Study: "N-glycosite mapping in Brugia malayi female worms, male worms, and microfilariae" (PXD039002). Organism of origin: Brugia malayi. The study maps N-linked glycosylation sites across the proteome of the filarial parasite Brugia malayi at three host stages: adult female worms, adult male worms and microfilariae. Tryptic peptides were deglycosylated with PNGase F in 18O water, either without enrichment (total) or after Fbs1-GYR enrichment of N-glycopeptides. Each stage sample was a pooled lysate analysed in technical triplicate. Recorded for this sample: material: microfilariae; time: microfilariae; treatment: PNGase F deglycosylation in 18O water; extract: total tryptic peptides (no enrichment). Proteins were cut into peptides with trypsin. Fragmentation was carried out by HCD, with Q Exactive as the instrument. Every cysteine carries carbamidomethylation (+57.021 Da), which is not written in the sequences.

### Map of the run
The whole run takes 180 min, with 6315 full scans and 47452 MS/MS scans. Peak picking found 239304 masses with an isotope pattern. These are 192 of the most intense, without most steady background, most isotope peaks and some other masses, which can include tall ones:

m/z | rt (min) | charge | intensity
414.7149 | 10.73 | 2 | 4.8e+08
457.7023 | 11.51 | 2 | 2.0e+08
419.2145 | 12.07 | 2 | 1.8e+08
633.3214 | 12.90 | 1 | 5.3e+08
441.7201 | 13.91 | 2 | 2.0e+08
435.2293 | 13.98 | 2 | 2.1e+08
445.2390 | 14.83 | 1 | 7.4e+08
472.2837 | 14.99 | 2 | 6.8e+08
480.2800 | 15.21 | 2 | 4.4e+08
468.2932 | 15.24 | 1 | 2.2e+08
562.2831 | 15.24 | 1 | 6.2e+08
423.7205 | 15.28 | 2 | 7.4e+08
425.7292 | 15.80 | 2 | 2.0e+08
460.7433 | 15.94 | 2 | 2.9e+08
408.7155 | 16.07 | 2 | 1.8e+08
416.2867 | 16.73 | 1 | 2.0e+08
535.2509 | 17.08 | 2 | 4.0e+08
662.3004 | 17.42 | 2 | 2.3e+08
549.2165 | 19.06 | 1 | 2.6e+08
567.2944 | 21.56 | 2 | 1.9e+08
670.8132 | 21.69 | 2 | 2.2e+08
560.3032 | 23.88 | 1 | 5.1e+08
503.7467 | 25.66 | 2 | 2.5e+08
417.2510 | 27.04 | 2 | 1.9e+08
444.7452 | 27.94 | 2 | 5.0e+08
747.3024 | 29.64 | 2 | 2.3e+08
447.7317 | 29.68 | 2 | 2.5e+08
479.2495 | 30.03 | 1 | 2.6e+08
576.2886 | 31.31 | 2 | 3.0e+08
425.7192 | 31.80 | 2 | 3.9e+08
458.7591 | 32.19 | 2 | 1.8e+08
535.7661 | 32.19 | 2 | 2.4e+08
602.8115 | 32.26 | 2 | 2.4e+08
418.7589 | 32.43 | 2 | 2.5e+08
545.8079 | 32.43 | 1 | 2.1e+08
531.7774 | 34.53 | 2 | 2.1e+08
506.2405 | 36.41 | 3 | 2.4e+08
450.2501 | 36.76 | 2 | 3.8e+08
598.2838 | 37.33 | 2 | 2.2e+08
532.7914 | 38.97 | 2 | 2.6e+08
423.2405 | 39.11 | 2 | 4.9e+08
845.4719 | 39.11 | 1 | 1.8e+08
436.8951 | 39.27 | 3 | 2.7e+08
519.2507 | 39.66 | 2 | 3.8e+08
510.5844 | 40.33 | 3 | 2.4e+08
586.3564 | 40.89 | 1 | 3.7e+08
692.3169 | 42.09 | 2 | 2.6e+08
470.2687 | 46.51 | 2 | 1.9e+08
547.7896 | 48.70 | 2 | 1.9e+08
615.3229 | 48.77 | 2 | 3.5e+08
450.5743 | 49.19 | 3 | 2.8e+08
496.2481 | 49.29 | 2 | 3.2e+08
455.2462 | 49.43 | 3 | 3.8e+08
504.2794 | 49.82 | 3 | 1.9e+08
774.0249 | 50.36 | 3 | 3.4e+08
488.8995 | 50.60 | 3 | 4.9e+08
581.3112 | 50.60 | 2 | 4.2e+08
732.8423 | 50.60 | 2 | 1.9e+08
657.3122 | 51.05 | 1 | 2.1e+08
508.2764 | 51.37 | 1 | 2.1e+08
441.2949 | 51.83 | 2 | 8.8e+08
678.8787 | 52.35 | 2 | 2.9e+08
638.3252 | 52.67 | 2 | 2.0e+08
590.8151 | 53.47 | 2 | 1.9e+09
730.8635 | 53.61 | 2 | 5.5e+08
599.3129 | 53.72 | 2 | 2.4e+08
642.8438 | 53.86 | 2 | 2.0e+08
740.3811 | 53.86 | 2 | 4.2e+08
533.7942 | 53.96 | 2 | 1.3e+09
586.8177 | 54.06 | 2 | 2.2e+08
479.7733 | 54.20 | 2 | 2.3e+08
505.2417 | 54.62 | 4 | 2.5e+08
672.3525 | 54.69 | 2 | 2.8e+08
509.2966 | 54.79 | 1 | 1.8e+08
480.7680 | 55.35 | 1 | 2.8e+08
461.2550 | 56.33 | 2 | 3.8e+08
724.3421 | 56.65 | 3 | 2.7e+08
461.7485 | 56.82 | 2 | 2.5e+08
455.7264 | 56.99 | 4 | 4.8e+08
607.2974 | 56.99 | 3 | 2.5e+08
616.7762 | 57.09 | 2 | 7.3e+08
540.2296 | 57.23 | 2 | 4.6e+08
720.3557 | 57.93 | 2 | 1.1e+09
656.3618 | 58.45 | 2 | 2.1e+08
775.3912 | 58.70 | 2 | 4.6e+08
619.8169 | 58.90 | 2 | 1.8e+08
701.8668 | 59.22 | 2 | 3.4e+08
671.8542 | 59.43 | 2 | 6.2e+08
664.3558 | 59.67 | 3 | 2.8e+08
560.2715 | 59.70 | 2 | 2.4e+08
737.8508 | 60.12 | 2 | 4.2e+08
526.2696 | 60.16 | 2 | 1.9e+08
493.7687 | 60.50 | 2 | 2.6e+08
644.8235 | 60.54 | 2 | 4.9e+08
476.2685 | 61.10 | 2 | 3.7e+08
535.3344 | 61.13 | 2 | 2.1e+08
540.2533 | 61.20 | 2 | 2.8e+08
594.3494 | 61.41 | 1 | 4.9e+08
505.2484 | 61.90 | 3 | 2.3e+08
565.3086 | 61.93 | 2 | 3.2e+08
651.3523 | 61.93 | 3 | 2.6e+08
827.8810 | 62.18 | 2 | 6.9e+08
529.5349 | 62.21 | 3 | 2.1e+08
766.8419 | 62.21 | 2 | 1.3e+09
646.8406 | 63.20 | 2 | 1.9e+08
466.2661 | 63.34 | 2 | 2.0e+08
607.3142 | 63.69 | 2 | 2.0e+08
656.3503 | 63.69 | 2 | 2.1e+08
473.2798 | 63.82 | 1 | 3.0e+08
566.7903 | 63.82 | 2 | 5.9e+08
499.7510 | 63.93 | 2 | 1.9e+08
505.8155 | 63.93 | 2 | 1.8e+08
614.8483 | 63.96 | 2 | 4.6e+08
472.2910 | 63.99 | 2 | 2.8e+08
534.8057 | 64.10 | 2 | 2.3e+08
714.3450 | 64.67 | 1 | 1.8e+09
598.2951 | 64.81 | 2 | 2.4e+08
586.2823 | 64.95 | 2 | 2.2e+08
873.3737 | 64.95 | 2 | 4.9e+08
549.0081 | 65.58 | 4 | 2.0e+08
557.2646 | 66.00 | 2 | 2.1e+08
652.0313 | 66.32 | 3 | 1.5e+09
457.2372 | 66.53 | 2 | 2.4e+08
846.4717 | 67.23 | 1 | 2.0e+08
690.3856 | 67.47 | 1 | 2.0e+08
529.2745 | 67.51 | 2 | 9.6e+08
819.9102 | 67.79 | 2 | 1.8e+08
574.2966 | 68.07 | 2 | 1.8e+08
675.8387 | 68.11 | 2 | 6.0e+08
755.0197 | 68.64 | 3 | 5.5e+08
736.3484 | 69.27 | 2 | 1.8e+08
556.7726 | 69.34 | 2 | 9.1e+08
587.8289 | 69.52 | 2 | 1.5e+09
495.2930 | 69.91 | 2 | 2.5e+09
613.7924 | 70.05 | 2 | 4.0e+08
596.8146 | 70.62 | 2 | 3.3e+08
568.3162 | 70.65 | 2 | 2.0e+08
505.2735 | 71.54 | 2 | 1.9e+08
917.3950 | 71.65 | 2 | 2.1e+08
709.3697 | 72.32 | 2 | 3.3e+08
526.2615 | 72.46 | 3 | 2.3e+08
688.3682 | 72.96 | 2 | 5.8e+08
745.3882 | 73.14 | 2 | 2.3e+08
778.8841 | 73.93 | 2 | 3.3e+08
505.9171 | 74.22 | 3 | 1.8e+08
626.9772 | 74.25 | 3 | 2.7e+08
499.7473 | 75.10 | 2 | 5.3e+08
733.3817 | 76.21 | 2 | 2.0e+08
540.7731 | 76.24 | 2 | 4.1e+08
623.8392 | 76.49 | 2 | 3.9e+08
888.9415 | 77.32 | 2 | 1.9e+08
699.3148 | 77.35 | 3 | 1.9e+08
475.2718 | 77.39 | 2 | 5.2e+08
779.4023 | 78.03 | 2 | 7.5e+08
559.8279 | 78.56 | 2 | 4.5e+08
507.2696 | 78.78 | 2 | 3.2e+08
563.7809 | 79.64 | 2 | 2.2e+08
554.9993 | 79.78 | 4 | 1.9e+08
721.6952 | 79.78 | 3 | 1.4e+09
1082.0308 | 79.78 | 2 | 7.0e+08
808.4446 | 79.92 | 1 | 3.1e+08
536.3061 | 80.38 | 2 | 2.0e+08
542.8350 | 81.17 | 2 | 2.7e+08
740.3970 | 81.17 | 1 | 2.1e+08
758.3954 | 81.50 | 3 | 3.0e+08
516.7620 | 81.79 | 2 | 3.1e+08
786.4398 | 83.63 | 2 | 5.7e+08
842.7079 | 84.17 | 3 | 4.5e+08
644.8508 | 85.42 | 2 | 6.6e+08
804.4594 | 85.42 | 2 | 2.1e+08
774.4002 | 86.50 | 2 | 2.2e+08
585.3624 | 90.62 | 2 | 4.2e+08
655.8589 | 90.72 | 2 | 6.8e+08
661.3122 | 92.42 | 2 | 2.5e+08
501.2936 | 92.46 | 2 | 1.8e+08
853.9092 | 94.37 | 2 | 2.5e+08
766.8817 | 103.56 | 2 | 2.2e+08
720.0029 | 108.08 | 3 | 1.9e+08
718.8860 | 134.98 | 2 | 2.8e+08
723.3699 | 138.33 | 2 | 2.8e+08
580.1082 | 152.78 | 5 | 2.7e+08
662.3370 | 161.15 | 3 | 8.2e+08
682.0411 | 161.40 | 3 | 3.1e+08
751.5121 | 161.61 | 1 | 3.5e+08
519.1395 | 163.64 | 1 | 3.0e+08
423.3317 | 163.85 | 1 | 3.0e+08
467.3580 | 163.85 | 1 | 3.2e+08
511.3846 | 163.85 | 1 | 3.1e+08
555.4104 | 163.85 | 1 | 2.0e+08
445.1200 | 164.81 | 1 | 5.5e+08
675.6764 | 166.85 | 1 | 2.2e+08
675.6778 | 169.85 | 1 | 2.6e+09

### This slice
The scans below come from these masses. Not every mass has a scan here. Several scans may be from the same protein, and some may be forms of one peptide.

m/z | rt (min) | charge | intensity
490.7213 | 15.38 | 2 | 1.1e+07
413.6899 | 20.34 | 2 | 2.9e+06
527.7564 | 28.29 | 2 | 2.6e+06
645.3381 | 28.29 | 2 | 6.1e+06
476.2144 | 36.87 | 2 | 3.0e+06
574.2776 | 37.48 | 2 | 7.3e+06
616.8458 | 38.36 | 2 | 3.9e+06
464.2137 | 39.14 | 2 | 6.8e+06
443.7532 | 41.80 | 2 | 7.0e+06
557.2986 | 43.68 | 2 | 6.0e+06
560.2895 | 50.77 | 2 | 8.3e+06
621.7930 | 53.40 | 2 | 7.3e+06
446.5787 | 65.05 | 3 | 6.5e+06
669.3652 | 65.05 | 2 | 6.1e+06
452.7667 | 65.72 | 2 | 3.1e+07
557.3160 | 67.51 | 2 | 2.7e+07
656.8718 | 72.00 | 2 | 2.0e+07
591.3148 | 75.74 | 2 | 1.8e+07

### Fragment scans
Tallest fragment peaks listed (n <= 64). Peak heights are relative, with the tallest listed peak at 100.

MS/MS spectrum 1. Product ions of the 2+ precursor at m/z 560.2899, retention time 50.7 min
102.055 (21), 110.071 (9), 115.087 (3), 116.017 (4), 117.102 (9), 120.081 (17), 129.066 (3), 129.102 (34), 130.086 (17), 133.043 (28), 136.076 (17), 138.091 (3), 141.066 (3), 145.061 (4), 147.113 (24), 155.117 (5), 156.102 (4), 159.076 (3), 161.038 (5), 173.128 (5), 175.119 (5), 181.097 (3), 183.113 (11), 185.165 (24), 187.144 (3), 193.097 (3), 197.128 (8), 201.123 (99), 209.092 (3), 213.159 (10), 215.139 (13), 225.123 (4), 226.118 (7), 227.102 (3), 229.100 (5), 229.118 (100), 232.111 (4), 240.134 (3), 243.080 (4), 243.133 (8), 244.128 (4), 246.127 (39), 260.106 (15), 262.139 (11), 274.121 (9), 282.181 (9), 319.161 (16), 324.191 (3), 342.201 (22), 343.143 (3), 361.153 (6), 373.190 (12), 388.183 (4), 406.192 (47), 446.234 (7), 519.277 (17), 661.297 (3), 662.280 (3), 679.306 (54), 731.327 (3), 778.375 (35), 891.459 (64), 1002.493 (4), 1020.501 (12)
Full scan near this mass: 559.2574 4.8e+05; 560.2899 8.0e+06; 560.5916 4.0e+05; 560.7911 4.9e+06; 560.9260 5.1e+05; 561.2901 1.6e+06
Peptide: VELVCISGDK
Confidence: confident
Other contenders: none found
Fragment annotation:
102.055 21 imm. E
110.071 9 ?
115.087 3 ?
116.017 4 ?
117.102 9 ?
120.081 17 ?
129.066 3 ?
129.102 34 y1-H2O
130.086 17 y1-NH3
133.043 28 imm. C(cam)
136.076 17 ?
138.091 3 ?
141.066 3 ?
145.061 4 internal SG
147.113 24 y1
155.117 5 ?
156.102 4 ?
159.076 3 ?
161.038 5 ?
173.128 5 ?
175.119 5 ?
181.097 3 ?
183.113 11 ?
185.165 24 internal LV-CO
187.144 3 ?
193.097 3 ?
197.128 8 ?
201.123 99 a2
209.092 3 ?
213.159 10 internal LV
215.139 13 internal EL-CO
225.123 4 internal EL-H2O
226.118 7 ?
227.102 3 ?
229.100 5 ?
229.118 100 b2
232.111 4 internal VC-CO
240.134 3 ?
243.080 4 ?
243.133 8 internal EL
244.128 4 y2-H2O
246.127 39 internal CI-CO
260.106 15 internal VC
262.139 11 y2
274.121 9 internal CI
282.181 9 ?
319.161 16 y3
324.191 3 b3-H2O
342.201 22 b3
343.143 3 internal CIS-H2O
361.153 6 internal CIS
373.190 12 internal LVC
388.183 4 y4-H2O
406.192 47 y4
446.234 7 y8^2
519.277 17 y5
661.297 3 y6-H2O
662.280 3 y6-NH3
679.306 54 y6
731.327 3 ?
778.375 35 y7
891.459 64 y8
1002.493 4 y9-H2O
1020.501 12 y9

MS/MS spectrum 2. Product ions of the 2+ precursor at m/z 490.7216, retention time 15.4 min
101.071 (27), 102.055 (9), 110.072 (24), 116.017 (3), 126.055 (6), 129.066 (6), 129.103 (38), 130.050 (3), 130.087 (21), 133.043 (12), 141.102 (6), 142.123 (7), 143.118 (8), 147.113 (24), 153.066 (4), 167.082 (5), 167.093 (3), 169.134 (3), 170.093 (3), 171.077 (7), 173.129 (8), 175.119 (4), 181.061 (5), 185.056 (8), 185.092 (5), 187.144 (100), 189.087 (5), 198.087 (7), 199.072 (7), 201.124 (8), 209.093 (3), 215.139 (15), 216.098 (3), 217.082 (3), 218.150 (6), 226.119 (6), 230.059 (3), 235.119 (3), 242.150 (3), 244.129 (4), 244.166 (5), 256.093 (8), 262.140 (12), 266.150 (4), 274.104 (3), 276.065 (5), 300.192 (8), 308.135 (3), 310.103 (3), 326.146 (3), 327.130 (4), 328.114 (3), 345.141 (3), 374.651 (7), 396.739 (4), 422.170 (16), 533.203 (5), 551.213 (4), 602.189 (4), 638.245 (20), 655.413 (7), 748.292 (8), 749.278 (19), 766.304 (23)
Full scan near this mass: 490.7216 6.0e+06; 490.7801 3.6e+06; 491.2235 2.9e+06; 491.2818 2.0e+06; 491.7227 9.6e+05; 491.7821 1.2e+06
Peptide: TLQSECDK
Confidence: confident
Other contenders: none found
Fragment annotation:
101.071 27 imm. Q
102.055 9 imm. E
110.072 24 ?
116.017 3 ?
126.055 6 ?
129.066 6 ?
129.103 38 y1-H2O
130.050 3 ?
130.087 21 y1-NH3
133.043 12 imm. C(cam)
141.102 6 ?
142.123 7 ?
143.118 8 ?
147.113 24 y1
153.066 4 ?
167.082 5 ?
167.093 3 ?
169.134 3 ?
170.093 3 ?
171.077 7 ?
173.129 8 ?
175.119 4 ?
181.061 5 ?
185.056 8 ?
185.092 5 ?
187.144 100 a2
189.087 5 internal SE-CO
198.087 7 internal QS-H2O
199.072 7 internal SE-H2O
201.124 8 ?
209.093 3 ?
215.139 15 b2
216.098 3 internal QS
217.082 3 internal SE
218.150 6 ?
226.119 6 ?
230.059 3 ?
235.119 3 ?
242.150 3 internal LQ
244.129 4 y2-H2O
244.166 5 ?
256.093 8 ?
262.140 12 y2
266.150 4 ?
274.104 3 ?
276.065 5 internal CD
300.192 8 ?
308.135 3 ?
310.103 3 ?
326.146 3 ?
327.130 4 internal QSE-H2O
328.114 3 ?
345.141 3 internal QSE
374.651 7 y6-H2O^2
396.739 4 ?
422.170 16 y3
533.203 5 y4-H2O
551.213 4 y4
602.189 4 ?
638.245 20 y5
655.413 7 ?
748.292 8 y6-H2O
749.278 19 y6-NH3
766.304 23 y6

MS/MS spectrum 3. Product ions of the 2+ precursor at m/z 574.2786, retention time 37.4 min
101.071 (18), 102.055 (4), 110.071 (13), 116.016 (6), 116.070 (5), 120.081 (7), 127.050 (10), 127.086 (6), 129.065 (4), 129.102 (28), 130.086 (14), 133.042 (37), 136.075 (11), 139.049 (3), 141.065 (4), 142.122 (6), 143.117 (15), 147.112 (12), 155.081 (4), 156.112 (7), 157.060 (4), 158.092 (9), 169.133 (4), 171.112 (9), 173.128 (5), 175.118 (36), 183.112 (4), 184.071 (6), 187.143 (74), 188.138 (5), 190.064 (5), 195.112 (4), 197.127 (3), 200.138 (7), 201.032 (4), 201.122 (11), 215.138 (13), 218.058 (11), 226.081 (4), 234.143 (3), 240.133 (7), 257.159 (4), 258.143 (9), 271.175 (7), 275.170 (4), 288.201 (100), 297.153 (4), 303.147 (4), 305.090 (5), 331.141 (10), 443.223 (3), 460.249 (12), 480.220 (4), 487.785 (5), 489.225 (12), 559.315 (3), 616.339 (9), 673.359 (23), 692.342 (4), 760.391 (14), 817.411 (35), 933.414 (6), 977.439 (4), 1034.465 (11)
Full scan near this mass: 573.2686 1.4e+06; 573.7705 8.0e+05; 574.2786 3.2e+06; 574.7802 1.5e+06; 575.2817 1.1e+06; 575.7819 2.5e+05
Peptide: LGCGSGGVGDIR
Confidence: confident
Other contenders: none found
Fragment annotation:
101.071 18 ?
102.055 4 ?
110.071 13 ?
116.016 6 ?
116.070 5 ?
120.081 7 ?
127.050 10 ?
127.086 6 ?
129.065 4 ?
129.102 28 ?
130.086 14 ?
133.042 37 imm. C(cam)
136.075 11 ?
139.049 3 ?
141.065 4 ?
142.122 6 ?
143.117 15 a2
147.112 12 ?
155.081 4 ?
156.112 7 ?
157.060 4 ?
158.092 9 y1-NH3
169.133 4 ?
171.112 9 b2
173.128 5 ?
175.118 36 y1
183.112 4 ?
184.071 6 ?
187.143 74 ?
188.138 5 ?
190.064 5 internal GC-CO
195.112 4 ?
197.127 3 ?
200.138 7 ?
201.032 4 ?
201.122 11 ?
215.138 13 ?
218.058 11 internal GC
226.081 4 ?
234.143 3 ?
240.133 7 ?
257.159 4 ?
258.143 9 ?
271.175 7 y2-NH3
275.170 4 ?
288.201 100 y2
297.153 4 ?
303.147 4 a3
305.090 5 internal CGS
331.141 10 b3
443.223 3 y4-NH3
460.249 12 y4
480.220 4 y10-H2O^2
487.785 5 ?
489.225 12 y10^2
559.315 3 y5
616.339 9 y6
673.359 23 y7
692.342 4 ?
760.391 14 y8
817.411 35 y9
933.414 6 ?
977.439 4 y10
1034.465 11 y11

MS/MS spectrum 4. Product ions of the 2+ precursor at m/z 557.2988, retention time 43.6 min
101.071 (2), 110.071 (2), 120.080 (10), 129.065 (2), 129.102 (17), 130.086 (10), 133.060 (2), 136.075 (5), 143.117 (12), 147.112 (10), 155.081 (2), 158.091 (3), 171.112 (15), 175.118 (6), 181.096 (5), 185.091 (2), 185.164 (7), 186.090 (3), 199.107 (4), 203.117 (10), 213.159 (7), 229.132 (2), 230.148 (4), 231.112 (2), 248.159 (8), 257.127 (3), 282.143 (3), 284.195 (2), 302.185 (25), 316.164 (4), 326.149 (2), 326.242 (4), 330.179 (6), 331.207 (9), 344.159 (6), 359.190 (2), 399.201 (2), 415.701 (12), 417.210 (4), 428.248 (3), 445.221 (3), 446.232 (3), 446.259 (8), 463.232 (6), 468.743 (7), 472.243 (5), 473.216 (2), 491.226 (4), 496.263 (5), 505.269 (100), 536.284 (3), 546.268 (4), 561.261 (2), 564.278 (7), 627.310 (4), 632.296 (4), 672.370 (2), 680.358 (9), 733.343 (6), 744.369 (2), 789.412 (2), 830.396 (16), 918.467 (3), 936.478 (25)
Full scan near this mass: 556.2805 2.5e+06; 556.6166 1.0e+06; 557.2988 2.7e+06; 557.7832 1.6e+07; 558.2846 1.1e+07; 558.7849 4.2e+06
Peptide: AVLPTADDGVR
Confidence: confident
Other contenders: none found
Fragment annotation:
101.071 2 ?
110.071 2 ?
120.080 10 ?
129.065 2 ?
129.102 17 ?
130.086 10 ?
133.060 2 ?
136.075 5 ?
143.117 12 a2
147.112 10 ?
155.081 2 ?
158.091 3 y1-NH3
171.112 15 b2
175.118 6 y1
181.096 5 ?
185.091 2 ?
185.164 7 ?
186.090 3 ?
199.107 4 ?
203.117 10 ?
213.159 7 ?
229.132 2 ?
230.148 4 ?
231.112 2 ?
248.159 8 ?
257.127 3 ?
282.143 3 ?
284.195 2 b3
302.185 25 ?
316.164 4 ?
326.149 2 ?
326.242 4 ?
330.179 6 ?
331.207 9 y3
344.159 6 ?
359.190 2 ?
399.201 2 ?
415.701 12 y8^2
417.210 4 ?
428.248 3 ?
445.221 3 ?
446.232 3 y4
446.259 8 ?
463.232 6 ?
468.743 7 ?
472.243 5 y9^2
473.216 2 ?
491.226 4 ?
496.263 5 ?
505.269 100 ?
536.284 3 ?
546.268 4 ?
561.261 2 y5
564.278 7 ?
627.310 4 ?
632.296 4 y6
672.370 2 ?
680.358 9 ?
733.343 6 y7
744.369 2 ?
789.412 2 ?
830.396 16 y8
918.467 3 ?
936.478 25 ?

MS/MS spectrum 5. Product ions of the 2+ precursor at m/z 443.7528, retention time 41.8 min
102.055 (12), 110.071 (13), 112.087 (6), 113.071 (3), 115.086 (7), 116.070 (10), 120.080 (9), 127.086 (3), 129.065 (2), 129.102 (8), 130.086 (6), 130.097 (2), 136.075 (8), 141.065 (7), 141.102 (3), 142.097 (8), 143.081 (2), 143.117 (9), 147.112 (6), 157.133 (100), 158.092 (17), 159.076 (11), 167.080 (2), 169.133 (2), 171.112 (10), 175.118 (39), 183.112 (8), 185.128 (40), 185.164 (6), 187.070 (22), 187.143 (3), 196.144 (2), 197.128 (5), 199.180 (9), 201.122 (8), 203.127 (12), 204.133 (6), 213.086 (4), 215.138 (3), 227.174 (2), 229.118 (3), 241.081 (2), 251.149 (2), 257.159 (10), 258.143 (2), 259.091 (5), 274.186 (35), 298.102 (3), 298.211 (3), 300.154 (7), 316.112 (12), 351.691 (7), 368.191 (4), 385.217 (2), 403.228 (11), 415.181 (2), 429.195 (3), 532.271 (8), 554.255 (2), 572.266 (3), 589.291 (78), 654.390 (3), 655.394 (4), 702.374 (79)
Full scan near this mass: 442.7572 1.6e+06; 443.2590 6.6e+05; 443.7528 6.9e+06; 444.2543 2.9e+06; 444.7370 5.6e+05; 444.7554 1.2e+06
Peptide: ALLGEEVR
Confidence: confident
Other contenders: none found
Fragment annotation:
102.055 12 imm. E
110.071 13 ?
112.087 6 imm. R-NH3
113.071 3 ?
115.086 7 ?
116.070 10 ?
120.080 9 ?
127.086 3 ?
129.065 2 ?
129.102 8 ?
130.086 6 ?
130.097 2 ?
136.075 8 ?
141.065 7 ?
141.102 3 ?
142.097 8 ?
143.081 2 ?
143.117 9 internal LG-CO
147.112 6 ?
157.133 100 a2
158.092 17 y1-NH3
159.076 11 internal GE-CO
167.080 2 ?
169.133 2 ?
171.112 10 internal LG
175.118 39 y1
183.112 8 ?
185.128 40 b2
185.164 6 ?
187.070 22 internal GE
187.143 3 ?
196.144 2 ?
197.128 5 ?
199.180 9 internal LL-CO
201.122 8 internal EV-CO
203.127 12 ?
204.133 6 ?
213.086 4 ?
215.138 3 ?
227.174 2 internal LL
229.118 3 internal EV
241.081 2 internal EE-H2O
251.149 2 ?
257.159 10 y2-NH3
258.143 2 ?
259.091 5 internal EE
274.186 35 y2
298.102 3 internal GEE-H2O
298.211 3 b3
300.154 7 internal LGE
316.112 12 internal GEE
351.691 7 y6^2
368.191 4 ?
385.217 2 y3-H2O
403.228 11 y3
415.181 2 internal GEEV
429.195 3 internal LGEE
532.271 8 y4
554.255 2 ?
572.266 3 y5-NH3
589.291 78 y5
654.390 3 ?
655.394 4 ?
702.374 79 y6

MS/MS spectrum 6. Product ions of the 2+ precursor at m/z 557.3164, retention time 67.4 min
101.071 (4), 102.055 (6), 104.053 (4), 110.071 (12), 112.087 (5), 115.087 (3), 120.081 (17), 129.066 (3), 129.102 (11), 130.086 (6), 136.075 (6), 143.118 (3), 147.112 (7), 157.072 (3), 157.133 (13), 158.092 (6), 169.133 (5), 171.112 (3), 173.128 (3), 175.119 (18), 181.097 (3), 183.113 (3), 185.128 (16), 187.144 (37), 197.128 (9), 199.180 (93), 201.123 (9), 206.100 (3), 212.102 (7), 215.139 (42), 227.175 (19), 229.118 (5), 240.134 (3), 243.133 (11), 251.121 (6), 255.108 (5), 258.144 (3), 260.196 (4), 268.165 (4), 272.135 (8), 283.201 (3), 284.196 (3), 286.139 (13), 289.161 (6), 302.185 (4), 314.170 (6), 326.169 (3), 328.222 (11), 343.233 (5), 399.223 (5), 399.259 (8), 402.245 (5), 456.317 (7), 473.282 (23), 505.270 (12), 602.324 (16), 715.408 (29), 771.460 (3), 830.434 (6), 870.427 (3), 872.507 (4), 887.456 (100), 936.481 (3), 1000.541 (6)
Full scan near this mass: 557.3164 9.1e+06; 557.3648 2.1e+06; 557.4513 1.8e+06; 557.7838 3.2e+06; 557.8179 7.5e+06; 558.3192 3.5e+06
Peptide: LIGDLEALNR
Confidence: confident
Other contenders: none found
Fragment annotation:
101.071 4 ?
102.055 6 imm. E
104.053 4 ?
110.071 12 ?
112.087 5 imm. R-NH3
115.087 3 ?
120.081 17 ?
129.066 3 ?
129.102 11 ?
130.086 6 ?
136.075 6 ?
143.118 3 internal IG-CO
147.112 7 ?
157.072 3 ?
157.133 13 internal AL-CO
158.092 6 y1-NH3
169.133 5 ?
171.112 3 internal IG
173.128 3 ?
175.119 18 y1
181.097 3 ?
183.113 3 ?
185.128 16 internal AL
187.144 37 ?
197.128 9 ?
199.180 93 a2
201.123 9 internal DL-CO
206.100 3 ?
212.102 7 ?
215.139 42 internal LE-CO
227.175 19 b2
229.118 5 internal DL
240.134 3 ?
243.133 11 internal LE
251.121 6 ?
255.108 5 ?
258.144 3 ?
260.196 4 ?
268.165 4 ?
272.135 8 y2-NH3
283.201 3 ?
284.196 3 b3
286.139 13 internal IGD
289.161 6 y2
302.185 4 ?
314.170 6 internal LEA
326.169 3 ?
328.222 11 ?
343.233 5 ?
399.223 5 b4
399.259 8 ?
402.245 5 y3
456.317 7 ?
473.282 23 y4
505.270 12 ?
602.324 16 y5
715.408 29 y6
771.460 3 ?
830.434 6 y7
870.427 3 y8-NH3
872.507 4 ?
887.456 100 y8
936.481 3 ?
1000.541 6 y9

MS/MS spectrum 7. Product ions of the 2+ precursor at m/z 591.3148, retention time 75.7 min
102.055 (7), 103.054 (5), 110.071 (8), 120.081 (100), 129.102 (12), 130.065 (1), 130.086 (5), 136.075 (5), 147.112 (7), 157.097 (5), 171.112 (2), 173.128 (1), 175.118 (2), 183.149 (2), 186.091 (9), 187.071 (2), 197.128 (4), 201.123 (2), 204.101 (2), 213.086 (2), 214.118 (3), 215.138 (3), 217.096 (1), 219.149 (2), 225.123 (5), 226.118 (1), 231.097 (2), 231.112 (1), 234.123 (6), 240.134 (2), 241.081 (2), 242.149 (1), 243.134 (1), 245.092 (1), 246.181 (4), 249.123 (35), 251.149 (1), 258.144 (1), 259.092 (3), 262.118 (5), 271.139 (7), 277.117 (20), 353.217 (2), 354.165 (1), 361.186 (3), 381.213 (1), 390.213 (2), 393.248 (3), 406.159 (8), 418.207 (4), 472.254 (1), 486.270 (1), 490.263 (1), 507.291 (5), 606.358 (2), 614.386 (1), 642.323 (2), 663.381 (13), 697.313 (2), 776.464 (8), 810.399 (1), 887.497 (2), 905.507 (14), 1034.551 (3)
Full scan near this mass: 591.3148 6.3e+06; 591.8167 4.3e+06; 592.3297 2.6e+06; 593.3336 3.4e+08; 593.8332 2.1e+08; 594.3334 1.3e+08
Peptide: FEELGVNFVK
Confidence: confident
Other contenders: none found
Fragment annotation:
102.055 7 imm. E
103.054 5 ?
110.071 8 ?
120.081 100 imm. F
129.102 12 y1-H2O
130.065 1 ?
130.086 5 y1-NH3
136.075 5 ?
147.112 7 y1
157.097 5 internal GV
171.112 2 internal LG
173.128 1 ?
175.118 2 ?
183.149 2 ?
186.091 9 ?
187.071 2 ?
197.128 4 ?
201.123 2 ?
204.101 2 ?
213.086 2 ?
214.118 3 internal VN
215.138 3 internal EL-CO
217.096 1 ?
219.149 2 ?
225.123 5 internal EL-H2O
226.118 1 ?
231.097 2 internal EE-CO
231.112 1 ?
234.123 6 internal NF-CO
240.134 2 ?
241.081 2 internal EE-H2O
242.149 1 ?
243.134 1 internal EL
245.092 1 ?
246.181 4 y2
249.123 35 a2
251.149 1 ?
258.144 1 ?
259.092 3 internal EE
262.118 5 internal NF
271.139 7 internal GVN
277.117 20 b2
353.217 2 ?
354.165 1 ?
361.186 3 internal VNF
381.213 1 ?
390.213 2 ?
393.248 3 y3
406.159 8 b3
418.207 4 internal GVNF
472.254 1 ?
486.270 1 ?
490.263 1 y4-NH3
507.291 5 y4
606.358 2 y5
614.386 1 ?
642.323 2 ?
663.381 13 y6
697.313 2 ?
776.464 8 y7
810.399 1 ?
887.497 2 y8-H2O
905.507 14 y8
1034.551 3 y9

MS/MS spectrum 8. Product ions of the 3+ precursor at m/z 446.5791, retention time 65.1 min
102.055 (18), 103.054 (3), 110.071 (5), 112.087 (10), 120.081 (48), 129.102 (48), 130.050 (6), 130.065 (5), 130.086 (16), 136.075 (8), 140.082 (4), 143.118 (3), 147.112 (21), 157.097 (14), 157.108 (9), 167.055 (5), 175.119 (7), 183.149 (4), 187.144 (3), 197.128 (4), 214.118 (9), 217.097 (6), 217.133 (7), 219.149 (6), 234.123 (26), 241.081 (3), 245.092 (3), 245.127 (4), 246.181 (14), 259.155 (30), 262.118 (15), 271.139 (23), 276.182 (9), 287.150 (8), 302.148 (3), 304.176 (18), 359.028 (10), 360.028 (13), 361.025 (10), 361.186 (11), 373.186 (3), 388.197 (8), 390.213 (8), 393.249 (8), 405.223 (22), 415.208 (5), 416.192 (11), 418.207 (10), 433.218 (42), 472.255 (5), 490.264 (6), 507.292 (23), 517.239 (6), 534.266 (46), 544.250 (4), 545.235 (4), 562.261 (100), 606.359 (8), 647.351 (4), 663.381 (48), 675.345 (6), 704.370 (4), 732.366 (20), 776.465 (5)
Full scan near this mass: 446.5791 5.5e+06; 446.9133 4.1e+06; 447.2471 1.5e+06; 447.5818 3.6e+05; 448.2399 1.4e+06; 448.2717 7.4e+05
Compared with scan 7, the neutral mass is about 156.10 Da heavier. Shared peaks include scan 7's y1, y2, y3, y4, y5, y6 and y7. Shifted by that mass: that scan's b2 to 433.22 (b3 here), b3 to 562.26 (b4 here).
Peptide: RFEELGVNFVK
Confidence: confident
Other contenders: none found
Fragment annotation:
102.055 18 imm. E
103.054 3 ?
110.071 5 ?
112.087 10 imm. R-NH3
120.081 48 imm. F
129.102 48 y1-H2O
130.050 6 ?
130.065 5 ?
130.086 16 y1-NH3
136.075 8 ?
140.082 4 ?
143.118 3 ?
147.112 21 y1
157.097 14 internal GV
157.108 9 ?
167.055 5 ?
175.119 7 ?
183.149 4 ?
187.144 3 ?
197.128 4 y3^2
214.118 9 internal VN
217.097 6 ?
217.133 7 ?
219.149 6 ?
234.123 26 internal NF-CO
241.081 3 ?
245.092 3 ?
245.127 4 ?
246.181 14 y2
259.155 30 ?
262.118 15 internal NF
271.139 23 internal GVN
276.182 9 a2
287.150 8 b2-NH3
302.148 3 ?
304.176 18 b2
359.028 10 ?
360.028 13 ?
361.025 10 ?
361.186 11 internal VNF
373.186 3 ?
388.197 8 ?
390.213 8 ?
393.249 8 y3
405.223 22 a3
415.208 5 b3-H2O
416.192 11 b3-NH3
418.207 10 internal GVNF
433.218 42 b3
472.255 5 ?
490.264 6 y4-NH3
507.292 23 y4
517.239 6 ?
534.266 46 a4
544.250 4 b4-H2O
545.235 4 b4-NH3
562.261 100 b4
606.359 8 y5
647.351 4 a5
663.381 48 y6
675.345 6 b5
704.370 4 a6
732.366 20 b6
776.465 5 y7

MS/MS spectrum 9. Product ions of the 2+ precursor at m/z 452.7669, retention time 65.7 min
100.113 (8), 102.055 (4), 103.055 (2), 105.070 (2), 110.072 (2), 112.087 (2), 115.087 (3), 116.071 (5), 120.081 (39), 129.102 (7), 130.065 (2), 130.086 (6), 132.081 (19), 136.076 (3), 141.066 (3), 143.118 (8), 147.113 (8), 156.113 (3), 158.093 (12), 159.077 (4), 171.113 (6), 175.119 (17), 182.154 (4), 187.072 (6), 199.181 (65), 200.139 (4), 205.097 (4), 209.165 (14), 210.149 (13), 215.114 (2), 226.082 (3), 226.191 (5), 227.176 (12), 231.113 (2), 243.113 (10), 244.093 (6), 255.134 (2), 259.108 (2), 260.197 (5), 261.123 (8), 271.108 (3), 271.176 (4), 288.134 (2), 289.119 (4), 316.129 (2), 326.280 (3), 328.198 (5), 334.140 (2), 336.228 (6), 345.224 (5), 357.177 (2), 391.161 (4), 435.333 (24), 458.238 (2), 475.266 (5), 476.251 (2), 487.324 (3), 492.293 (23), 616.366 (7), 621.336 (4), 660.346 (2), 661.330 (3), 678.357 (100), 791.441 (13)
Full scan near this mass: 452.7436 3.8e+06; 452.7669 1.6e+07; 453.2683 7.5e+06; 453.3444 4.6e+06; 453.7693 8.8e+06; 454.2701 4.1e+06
Peptide: LIGEFGLR
Confidence: confident
Other contenders: none found
Fragment annotation:
100.113 8 ?
102.055 4 imm. E
103.055 2 ?
105.070 2 ?
110.072 2 ?
112.087 2 imm. R-NH3
115.087 3 ?
116.071 5 ?
120.081 39 imm. F
129.102 7 ?
130.065 2 ?
130.086 6 ?
132.081 19 ?
136.076 3 ?
141.066 3 ?
143.118 8 internal IG-CO
147.113 8 ?
156.113 3 ?
158.093 12 y1-NH3
159.077 4 internal GE-CO
171.113 6 internal IG
175.119 17 y1
182.154 4 ?
187.072 6 internal GE
199.181 65 a2
200.139 4 ?
205.097 4 internal FG
209.165 14 b2-H2O
210.149 13 ?
215.114 2 ?
226.082 3 ?
226.191 5 ?
227.176 12 b2
231.113 2 ?
243.113 10 ?
244.093 6 ?
255.134 2 ?
259.108 2 ?
260.197 5 ?
261.123 8 ?
271.108 3 ?
271.176 4 y2-NH3
288.134 2 ?
289.119 4 ?
316.129 2 internal GEF-H2O
326.280 3 ?
328.198 5 y3-NH3
334.140 2 internal GEF
336.228 6 ?
345.224 5 y3
357.177 2 ?
391.161 4 internal GEFG
435.333 24 ?
458.238 2 ?
475.266 5 y4-NH3
476.251 2 ?
487.324 3 ?
492.293 23 y4
616.366 7 ?
621.336 4 y5
660.346 2 y6-H2O
661.330 3 y6-NH3
678.357 100 y6
791.441 13 y7

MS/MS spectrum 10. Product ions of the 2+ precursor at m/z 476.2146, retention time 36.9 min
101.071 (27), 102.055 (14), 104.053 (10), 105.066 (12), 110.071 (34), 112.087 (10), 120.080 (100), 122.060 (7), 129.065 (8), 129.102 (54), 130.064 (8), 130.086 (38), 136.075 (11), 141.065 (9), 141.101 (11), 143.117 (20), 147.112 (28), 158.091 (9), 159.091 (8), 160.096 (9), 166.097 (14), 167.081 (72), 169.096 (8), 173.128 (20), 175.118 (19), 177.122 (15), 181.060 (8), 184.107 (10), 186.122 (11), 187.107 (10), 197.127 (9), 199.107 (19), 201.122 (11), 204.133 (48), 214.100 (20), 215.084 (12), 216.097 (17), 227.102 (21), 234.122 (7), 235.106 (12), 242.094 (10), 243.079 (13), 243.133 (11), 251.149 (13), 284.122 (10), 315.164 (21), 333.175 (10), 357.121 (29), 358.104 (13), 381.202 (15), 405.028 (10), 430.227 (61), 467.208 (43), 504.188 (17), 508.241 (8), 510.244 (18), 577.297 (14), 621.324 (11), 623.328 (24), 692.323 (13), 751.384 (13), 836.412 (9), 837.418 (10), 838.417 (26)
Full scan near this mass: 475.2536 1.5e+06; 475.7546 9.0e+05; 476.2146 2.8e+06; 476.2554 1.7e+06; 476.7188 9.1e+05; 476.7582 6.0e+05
Peptide: QMDFPEGK
Confidence: confident
Other contenders: none found
Fragment annotation:
101.071 27 a1
102.055 14 imm. E
104.053 10 imm. M
105.066 12 ?
110.071 34 ?
112.087 10 ?
120.080 100 imm. F
122.060 7 ?
129.065 8 ?
129.102 54 y1-H2O
130.064 8 ?
130.086 38 y1-NH3
136.075 11 ?
141.065 9 ?
141.101 11 ?
143.117 20 ?
147.112 28 y1
158.091 9 ?
159.091 8 ?
160.096 9 ?
166.097 14 ?
167.081 72 ?
169.096 8 ?
173.128 20 ?
175.118 19 ?
177.122 15 ?
181.060 8 ?
184.107 10 ?
186.122 11 y2-H2O
187.107 10 y2-NH3
197.127 9 ?
199.107 19 internal PE-CO
201.122 11 ?
204.133 48 y2
214.100 20 ?
215.084 12 ?
216.097 17 ?
227.102 21 internal PE
234.122 7 ?
235.106 12 ?
242.094 10 b2-H2O
243.079 13 b2-NH3
243.133 11 ?
251.149 13 ?
284.122 10 internal PEG
315.164 21 y3-H2O
333.175 10 y3
357.121 29 b3-H2O
358.104 13 b3-NH3
381.202 15 ?
405.028 10 ?
430.227 61 y4
467.208 43 p-H2O^2
504.188 17 b4-H2O
508.241 8 ?
510.244 18 ?
577.297 14 y5
621.324 11 ?
623.328 24 ?
692.323 13 y6
751.384 13 ?
836.412 9 ?
837.418 10 ?
838.417 26 ?

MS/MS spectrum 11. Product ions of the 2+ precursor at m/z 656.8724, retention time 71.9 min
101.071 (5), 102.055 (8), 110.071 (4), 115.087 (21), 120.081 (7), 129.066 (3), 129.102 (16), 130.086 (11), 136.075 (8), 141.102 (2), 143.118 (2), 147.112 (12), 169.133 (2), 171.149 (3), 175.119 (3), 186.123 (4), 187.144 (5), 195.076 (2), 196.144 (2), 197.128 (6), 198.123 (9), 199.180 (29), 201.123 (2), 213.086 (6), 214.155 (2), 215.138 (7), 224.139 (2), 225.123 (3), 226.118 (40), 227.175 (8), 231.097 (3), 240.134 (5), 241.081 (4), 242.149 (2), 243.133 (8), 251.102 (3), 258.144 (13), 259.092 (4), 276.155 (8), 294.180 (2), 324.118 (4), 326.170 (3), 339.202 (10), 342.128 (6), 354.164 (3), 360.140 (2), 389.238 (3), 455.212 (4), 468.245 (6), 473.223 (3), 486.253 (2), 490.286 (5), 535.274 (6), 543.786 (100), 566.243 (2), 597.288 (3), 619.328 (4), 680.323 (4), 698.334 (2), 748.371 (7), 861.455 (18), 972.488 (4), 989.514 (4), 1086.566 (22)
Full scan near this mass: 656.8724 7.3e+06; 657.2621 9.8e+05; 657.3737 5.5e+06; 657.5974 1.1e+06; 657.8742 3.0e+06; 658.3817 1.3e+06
Peptide: LIPQLEETIEK
Confidence: confident
Other contenders: none found
Fragment annotation:
101.071 5 imm. Q
102.055 8 imm. E
110.071 4 ?
115.087 21 ?
120.081 7 ?
129.066 3 ?
129.102 16 y1-H2O
130.086 11 y1-NH3
136.075 8 ?
141.102 2 ?
143.118 2 ?
147.112 12 y1
169.133 2 ?
171.149 3 ?
175.119 3 ?
186.123 4 ?
187.144 5 internal TI-CO
195.076 2 ?
196.144 2 ?
197.128 6 internal TI-H2O
198.123 9 internal PQ-CO
199.180 29 a2
201.123 2 ?
213.086 6 internal ET-H2O
214.155 2 internal QL-CO
215.138 7 internal TI
224.139 2 ?
225.123 3 internal LE-H2O
226.118 40 internal PQ
227.175 8 b2
231.097 3 internal ET
240.134 5 ?
241.081 4 internal EE-H2O
242.149 2 internal QL
243.133 8 internal LE
251.102 3 ?
258.144 13 y2-H2O
259.092 4 internal EE
276.155 8 y2
294.180 2 ?
324.118 4 ?
326.170 3 ?
339.202 10 internal IPQ
342.128 6 internal EET-H2O
354.164 3 ?
360.140 2 internal EET
389.238 3 y3
455.212 4 ?
468.245 6 internal PQLE
473.223 3 internal LEET
486.253 2 y8-H2O^2
490.286 5 y4
535.274 6 y9-NH3^2
543.786 100 y9^2
566.243 2 ?
597.288 3 internal PQLEE
619.328 4 y5
680.323 4 ?
698.334 2 internal PQLEET
748.371 7 y6
861.455 18 y7
972.488 4 y8-NH3
989.514 4 y8
1086.566 22 y9

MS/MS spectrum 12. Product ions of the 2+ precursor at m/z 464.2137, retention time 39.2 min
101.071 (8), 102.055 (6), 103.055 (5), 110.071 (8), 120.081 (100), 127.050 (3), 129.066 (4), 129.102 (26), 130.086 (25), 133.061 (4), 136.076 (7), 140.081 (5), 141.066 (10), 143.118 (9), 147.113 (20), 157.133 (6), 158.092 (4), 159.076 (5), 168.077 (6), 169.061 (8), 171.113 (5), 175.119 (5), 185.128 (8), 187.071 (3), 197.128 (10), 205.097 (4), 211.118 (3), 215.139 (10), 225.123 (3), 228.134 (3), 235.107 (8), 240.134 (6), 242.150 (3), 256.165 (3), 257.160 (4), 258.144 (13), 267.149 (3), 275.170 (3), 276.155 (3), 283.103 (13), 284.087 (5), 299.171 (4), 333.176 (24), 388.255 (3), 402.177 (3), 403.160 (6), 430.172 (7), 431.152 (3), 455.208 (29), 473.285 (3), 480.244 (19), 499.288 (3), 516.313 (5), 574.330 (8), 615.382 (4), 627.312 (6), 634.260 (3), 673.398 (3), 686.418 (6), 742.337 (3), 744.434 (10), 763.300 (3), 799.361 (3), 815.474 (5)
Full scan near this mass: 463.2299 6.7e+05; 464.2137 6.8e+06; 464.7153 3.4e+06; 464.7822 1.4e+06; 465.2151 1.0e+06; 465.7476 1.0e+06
Peptide: QGDFFGEK
Confidence: confident
Other contenders: none found
Fragment annotation:
101.071 8 a1
102.055 6 imm. E
103.055 5 ?
110.071 8 ?
120.081 100 imm. F
127.050 3 ?
129.066 4 ?
129.102 26 y1-H2O
130.086 25 y1-NH3
133.061 4 ?
136.076 7 ?
140.081 5 ?
141.066 10 ?
143.118 9 ?
147.113 20 y1
157.133 6 ?
158.092 4 a2
159.076 5 internal GE-CO
168.077 6 b2-H2O
169.061 8 b2-NH3
171.113 5 ?
175.119 5 ?
185.128 8 ?
187.071 3 internal GE
197.128 10 ?
205.097 4 internal FG
211.118 3 ?
215.139 10 ?
225.123 3 ?
228.134 3 ?
235.107 8 ?
240.134 6 ?
242.150 3 ?
256.165 3 ?
257.160 4 ?
258.144 13 y2-H2O
267.149 3 ?
275.170 3 ?
276.155 3 y2
283.103 13 b3-H2O
284.087 5 b3-NH3
299.171 4 ?
333.176 24 y3
388.255 3 ?
402.177 3 ?
403.160 6 ?
430.172 7 b4-H2O
431.152 3 b4-NH3
455.208 29 p-H2O^2
473.285 3 ?
480.244 19 y4
499.288 3 ?
516.313 5 ?
574.330 8 ?
615.382 4 ?
627.312 6 y5
634.260 3 b6-H2O
673.398 3 ?
686.418 6 ?
742.337 3 y6
744.434 10 ?
763.300 3 b7-H2O
799.361 3 y7
815.474 5 ?
Probably mixed in: ELAVQIQK, 2+, precursor 464.78. Ions: 275.17 -> y2; 388.26 -> y3; 516.31 -> y4; 615.38 -> y5; 686.42 -> y6

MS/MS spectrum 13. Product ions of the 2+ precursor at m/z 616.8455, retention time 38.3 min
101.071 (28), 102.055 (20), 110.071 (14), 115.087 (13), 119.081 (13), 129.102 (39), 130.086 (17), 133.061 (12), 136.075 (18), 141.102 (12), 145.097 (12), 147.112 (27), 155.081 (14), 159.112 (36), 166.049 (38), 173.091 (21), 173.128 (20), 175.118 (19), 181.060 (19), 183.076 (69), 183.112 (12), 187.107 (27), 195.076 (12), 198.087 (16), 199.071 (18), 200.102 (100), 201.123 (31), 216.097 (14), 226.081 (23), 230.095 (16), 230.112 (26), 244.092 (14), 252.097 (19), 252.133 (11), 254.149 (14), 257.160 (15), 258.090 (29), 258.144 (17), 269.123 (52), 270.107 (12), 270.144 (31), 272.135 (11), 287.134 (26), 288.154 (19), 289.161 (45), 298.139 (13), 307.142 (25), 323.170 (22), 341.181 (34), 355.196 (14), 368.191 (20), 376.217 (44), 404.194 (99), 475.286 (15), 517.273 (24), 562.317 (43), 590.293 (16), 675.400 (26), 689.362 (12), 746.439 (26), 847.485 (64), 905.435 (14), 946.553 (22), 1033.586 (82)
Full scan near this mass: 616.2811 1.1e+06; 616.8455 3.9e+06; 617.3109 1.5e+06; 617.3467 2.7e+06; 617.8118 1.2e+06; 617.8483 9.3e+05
Peptide: AQSVTAISVTQK
Confidence: confident
Other contenders: none found
Fragment annotation:
101.071 28 imm. Q
102.055 20 ?
110.071 14 ?
115.087 13 ?
119.081 13 ?
129.102 39 y1-H2O
130.086 17 y1-NH3
133.061 12 ?
136.075 18 ?
141.102 12 ?
145.097 12 ?
147.112 27 y1
155.081 14 ?
159.112 36 ?
166.049 38 ?
173.091 21 ?
173.128 20 ?
175.118 19 ?
181.060 19 ?
183.076 69 b2-NH3
183.112 12 ?
187.107 27 ?
195.076 12 ?
198.087 16 ?
199.071 18 ?
200.102 100 b2
201.123 31 ?
216.097 14 ?
226.081 23 ?
230.095 16 ?
230.112 26 ?
244.092 14 ?
252.097 19 ?
252.133 11 ?
254.149 14 ?
257.160 15 y2-H2O
258.090 29 ?
258.144 17 y2-NH3
269.123 52 b3-H2O
270.107 12 b3-NH3
270.144 31 internal SVT-H2O
272.135 11 ?
287.134 26 b3
288.154 19 internal SVT
289.161 45 ?
298.139 13 ?
307.142 25 ?
323.170 22 ?
341.181 34 ?
355.196 14 ?
368.191 20 b4-H2O
376.217 44 y3
404.194 99 ?
475.286 15 y4
517.273 24 ?
562.317 43 y5
590.293 16 ?
675.400 26 y6
689.362 12 ?
746.439 26 y7
847.485 64 y8
905.435 14 ?
946.553 22 y9
1033.586 82 y10

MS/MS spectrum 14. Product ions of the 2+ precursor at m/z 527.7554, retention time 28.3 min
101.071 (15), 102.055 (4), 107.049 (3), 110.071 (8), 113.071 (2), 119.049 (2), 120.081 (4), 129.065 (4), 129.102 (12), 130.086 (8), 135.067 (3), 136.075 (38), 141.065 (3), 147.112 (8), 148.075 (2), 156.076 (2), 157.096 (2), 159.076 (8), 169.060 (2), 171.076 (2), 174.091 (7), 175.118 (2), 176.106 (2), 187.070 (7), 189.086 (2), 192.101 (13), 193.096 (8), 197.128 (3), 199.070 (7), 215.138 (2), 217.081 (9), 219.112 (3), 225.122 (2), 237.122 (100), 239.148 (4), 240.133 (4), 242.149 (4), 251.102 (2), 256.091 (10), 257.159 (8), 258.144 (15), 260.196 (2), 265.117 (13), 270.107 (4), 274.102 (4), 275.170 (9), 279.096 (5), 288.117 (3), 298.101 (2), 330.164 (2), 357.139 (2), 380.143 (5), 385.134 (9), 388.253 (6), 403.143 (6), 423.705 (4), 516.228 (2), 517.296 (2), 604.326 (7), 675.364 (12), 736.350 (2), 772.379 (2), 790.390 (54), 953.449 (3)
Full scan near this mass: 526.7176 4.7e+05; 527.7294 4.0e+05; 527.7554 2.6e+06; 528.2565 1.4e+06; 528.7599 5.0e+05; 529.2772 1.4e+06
Peptide: TYDASEIQK
Confidence: confident
Other contenders: none found
Fragment annotation:
101.071 15 imm. Q
102.055 4 imm. E
107.049 3 ?
110.071 8 ?
113.071 2 ?
119.049 2 ?
120.081 4 ?
129.065 4 ?
129.102 12 y1-H2O
130.086 8 y1-NH3
135.067 3 ?
136.075 38 imm. Y
141.065 3 internal AS-H2O
147.112 8 y1
148.075 2 ?
156.076 2 ?
157.096 2 ?
159.076 8 internal AS
169.060 2 ?
171.076 2 ?
174.091 7 ?
175.118 2 ?
176.106 2 ?
187.070 7 internal DA
189.086 2 internal SE-CO
192.101 13 ?
193.096 8 ?
197.128 3 ?
199.070 7 internal SE-H2O
215.138 2 ?
217.081 9 internal SE
219.112 3 ?
225.122 2 ?
237.122 100 a2
239.148 4 ?
240.133 4 ?
242.149 4 internal IQ
251.102 2 internal YD-CO
256.091 10 internal DAS-H2O
257.159 8 y2-H2O
258.144 15 y2-NH3
260.196 2 ?
265.117 13 b2
270.107 4 internal ASE-H2O
274.102 4 internal DAS
275.170 9 y2
279.096 5 internal YD
288.117 3 internal ASE
298.101 2 ?
330.164 2 internal SEI
357.139 2 ?
380.143 5 b3
385.134 9 ?
388.253 6 y3
403.143 6 internal DASE
423.705 4 ?
516.228 2 ?
517.296 2 y4
604.326 7 y5
675.364 12 y6
736.350 2 ?
772.379 2 y7-H2O
790.390 54 y7
953.449 3 y8

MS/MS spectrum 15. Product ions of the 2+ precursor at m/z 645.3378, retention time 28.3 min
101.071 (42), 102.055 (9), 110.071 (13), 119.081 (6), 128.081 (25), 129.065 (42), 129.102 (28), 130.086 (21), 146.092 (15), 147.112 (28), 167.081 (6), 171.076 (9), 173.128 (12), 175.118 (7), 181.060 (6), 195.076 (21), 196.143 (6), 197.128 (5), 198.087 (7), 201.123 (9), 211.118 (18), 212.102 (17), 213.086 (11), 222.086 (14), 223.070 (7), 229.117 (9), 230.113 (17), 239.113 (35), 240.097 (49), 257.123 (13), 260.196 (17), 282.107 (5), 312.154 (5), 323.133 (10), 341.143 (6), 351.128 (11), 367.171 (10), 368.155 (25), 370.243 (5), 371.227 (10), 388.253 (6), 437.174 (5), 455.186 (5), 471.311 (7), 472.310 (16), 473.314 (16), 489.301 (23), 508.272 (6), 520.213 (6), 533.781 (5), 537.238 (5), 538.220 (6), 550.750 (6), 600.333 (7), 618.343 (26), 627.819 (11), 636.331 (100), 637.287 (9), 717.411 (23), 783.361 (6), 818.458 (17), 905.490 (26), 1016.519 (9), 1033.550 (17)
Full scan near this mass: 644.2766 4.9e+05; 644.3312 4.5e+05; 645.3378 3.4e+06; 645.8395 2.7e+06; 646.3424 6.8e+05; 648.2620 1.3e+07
Peptide: QQQSTVETQLK
Confidence: confident
Other contenders: none found
Fragment annotation:
101.071 42 a1
102.055 9 imm. E
110.071 13 ?
119.081 6 ?
128.081 25 ?
129.065 42 ?
129.102 28 y1-H2O
130.086 21 y1-NH3
146.092 15 ?
147.112 28 y1
167.081 6 ?
171.076 9 ?
173.128 12 internal TV-CO
175.118 7 ?
181.060 6 ?
195.076 21 ?
196.143 6 ?
197.128 5 ?
198.087 7 ?
201.123 9 internal TV
211.118 18 ?
212.102 17 internal TQ-H2O
213.086 11 ?
222.086 14 ?
223.070 7 ?
229.117 9 internal VE
230.113 17 internal TQ
239.113 35 b2-H2O
240.097 49 b2-NH3
257.123 13 b2
260.196 17 y2
282.107 5 ?
312.154 5 ?
323.133 10 ?
341.143 6 ?
351.128 11 ?
367.171 10 b3-H2O
368.155 25 b3-NH3
370.243 5 y3-H2O
371.227 10 y3-NH3
388.253 6 y3
437.174 5 ?
455.186 5 b4-NH3
471.311 7 ?
472.310 16 ?
473.314 16 ?
489.301 23 y4
508.272 6 y9-H2O^2
520.213 6 ?
533.781 5 ?
537.238 5 ?
538.220 6 ?
550.750 6 ?
600.333 7 y5-H2O
618.343 26 y5
627.819 11 ?
636.331 100 p-H2O^2
637.287 9 ?
717.411 23 y6
783.361 6 b7-H2O
818.458 17 y7
905.490 26 y8
1016.519 9 y9-NH3
1033.550 17 y9

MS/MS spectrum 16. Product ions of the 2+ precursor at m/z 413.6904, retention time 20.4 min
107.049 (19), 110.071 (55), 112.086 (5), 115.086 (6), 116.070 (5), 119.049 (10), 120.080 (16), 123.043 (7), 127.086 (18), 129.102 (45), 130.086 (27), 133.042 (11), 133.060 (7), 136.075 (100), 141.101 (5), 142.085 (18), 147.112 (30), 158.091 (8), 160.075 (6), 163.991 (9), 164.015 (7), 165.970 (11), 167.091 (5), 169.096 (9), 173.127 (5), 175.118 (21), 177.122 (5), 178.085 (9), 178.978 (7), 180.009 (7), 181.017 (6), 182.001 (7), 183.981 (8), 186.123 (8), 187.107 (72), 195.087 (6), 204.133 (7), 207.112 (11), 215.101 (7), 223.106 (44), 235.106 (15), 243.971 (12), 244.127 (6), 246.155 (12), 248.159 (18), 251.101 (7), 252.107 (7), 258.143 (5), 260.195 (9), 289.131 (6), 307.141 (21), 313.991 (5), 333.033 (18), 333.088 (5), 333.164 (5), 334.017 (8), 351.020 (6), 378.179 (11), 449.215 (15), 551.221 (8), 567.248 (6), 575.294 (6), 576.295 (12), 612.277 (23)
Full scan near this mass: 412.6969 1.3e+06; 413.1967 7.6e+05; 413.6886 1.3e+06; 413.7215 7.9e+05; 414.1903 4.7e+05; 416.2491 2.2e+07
Peptide: DVYAACK
Confidence: confident
Other contenders: none found
Fragment annotation:
107.049 19 ?
110.071 55 ?
112.086 5 ?
115.086 6 ?
116.070 5 ?
119.049 10 ?
120.080 16 ?
123.043 7 ?
127.086 18 ?
129.102 45 y1-H2O
130.086 27 y1-NH3
133.042 11 imm. C(cam)
133.060 7 ?
136.075 100 imm. Y
141.101 5 ?
142.085 18 ?
147.112 30 y1
158.091 8 ?
160.075 6 ?
163.991 9 ?
164.015 7 ?
165.970 11 ?
167.091 5 ?
169.096 9 ?
173.127 5 ?
175.118 21 ?
177.122 5 ?
178.085 9 ?
178.978 7 ?
180.009 7 ?
181.017 6 ?
182.001 7 ?
183.981 8 ?
186.123 8 ?
187.107 72 a2
195.087 6 ?
204.133 7 ?
207.112 11 ?
215.101 7 b2
223.106 44 ?
235.106 15 ?
243.971 12 ?
244.127 6 ?
246.155 12 ?
248.159 18 ?
251.101 7 ?
252.107 7 ?
258.143 5 ?
260.195 9 ?
289.131 6 y2-H2O
307.141 21 y2
313.991 5 ?
333.033 18 ?
333.088 5 ?
333.164 5 ?
334.017 8 ?
351.020 6 ?
378.179 11 y3
449.215 15 y4
551.221 8 ?
567.248 6 ?
575.294 6 ?
576.295 12 ?
612.277 23 y5

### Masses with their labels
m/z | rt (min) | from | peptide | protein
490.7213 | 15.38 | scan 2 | TLQSECDK | Bma-pkg-1
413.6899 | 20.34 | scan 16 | DVYAACK | Lactoylglutathione lyase (A0A0K0JY22)
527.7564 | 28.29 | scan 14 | TYDASEIQK | Bma-pkg-1
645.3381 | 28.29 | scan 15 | QQQSTVETQLK | Bma-pkg-1
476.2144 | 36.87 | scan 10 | QMDFPEGK | Lactoylglutathione lyase (A0A0K0JY22)
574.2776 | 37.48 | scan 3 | LGCGSGGVGDIR | Bma-pkg-1
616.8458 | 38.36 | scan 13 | AQSVTAISVTQK | Bma-pkg-1
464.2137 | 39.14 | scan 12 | QGDFFGEK | Bma-pkg-1
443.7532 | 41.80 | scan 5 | ALLGEEVR | Bma-pkg-1
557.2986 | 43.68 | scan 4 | AVLPTADDGVR | Bma-pkg-1
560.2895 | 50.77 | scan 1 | VELVCISGDK | Bma-pkg-1
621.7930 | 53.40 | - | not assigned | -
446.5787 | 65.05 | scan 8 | RFEELGVNFVK | Lactoylglutathione lyase (A0A0K0JY22)
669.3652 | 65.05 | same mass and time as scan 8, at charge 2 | RFEELGVNFVK | Lactoylglutathione lyase (A0A0K0JY22)
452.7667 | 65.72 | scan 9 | LIGEFGLR | bma-rps-9
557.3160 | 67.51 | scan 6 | LIGDLEALNR | Bma-pkg-1
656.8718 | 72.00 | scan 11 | LIPQLEETIEK | Bma-pkg-1
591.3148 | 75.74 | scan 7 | FEELGVNFVK | Lactoylglutathione lyase (A0A0K0JY22)

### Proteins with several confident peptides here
- Scans 1, 2, 3, 4, 5, 6, 11, 12, 13, 14 and 15: 11 peptides of cGMP-dependent protein kinase egl-4 (Bma-pkg-1, A0A1U7F0T0). These scans cover residues 120-139, 146-156, 167-174, 183-194, 210-220, 445-460, 484-493, 543-552 and 773-784 of its 840 residues.
- Scans 7, 8, 10 and 16: 4 peptides of Lactoylglutathione lyase (Bm9083, A0A0K0JY22). These scans cover residues 139-146 and 213-230 of its 259 residues.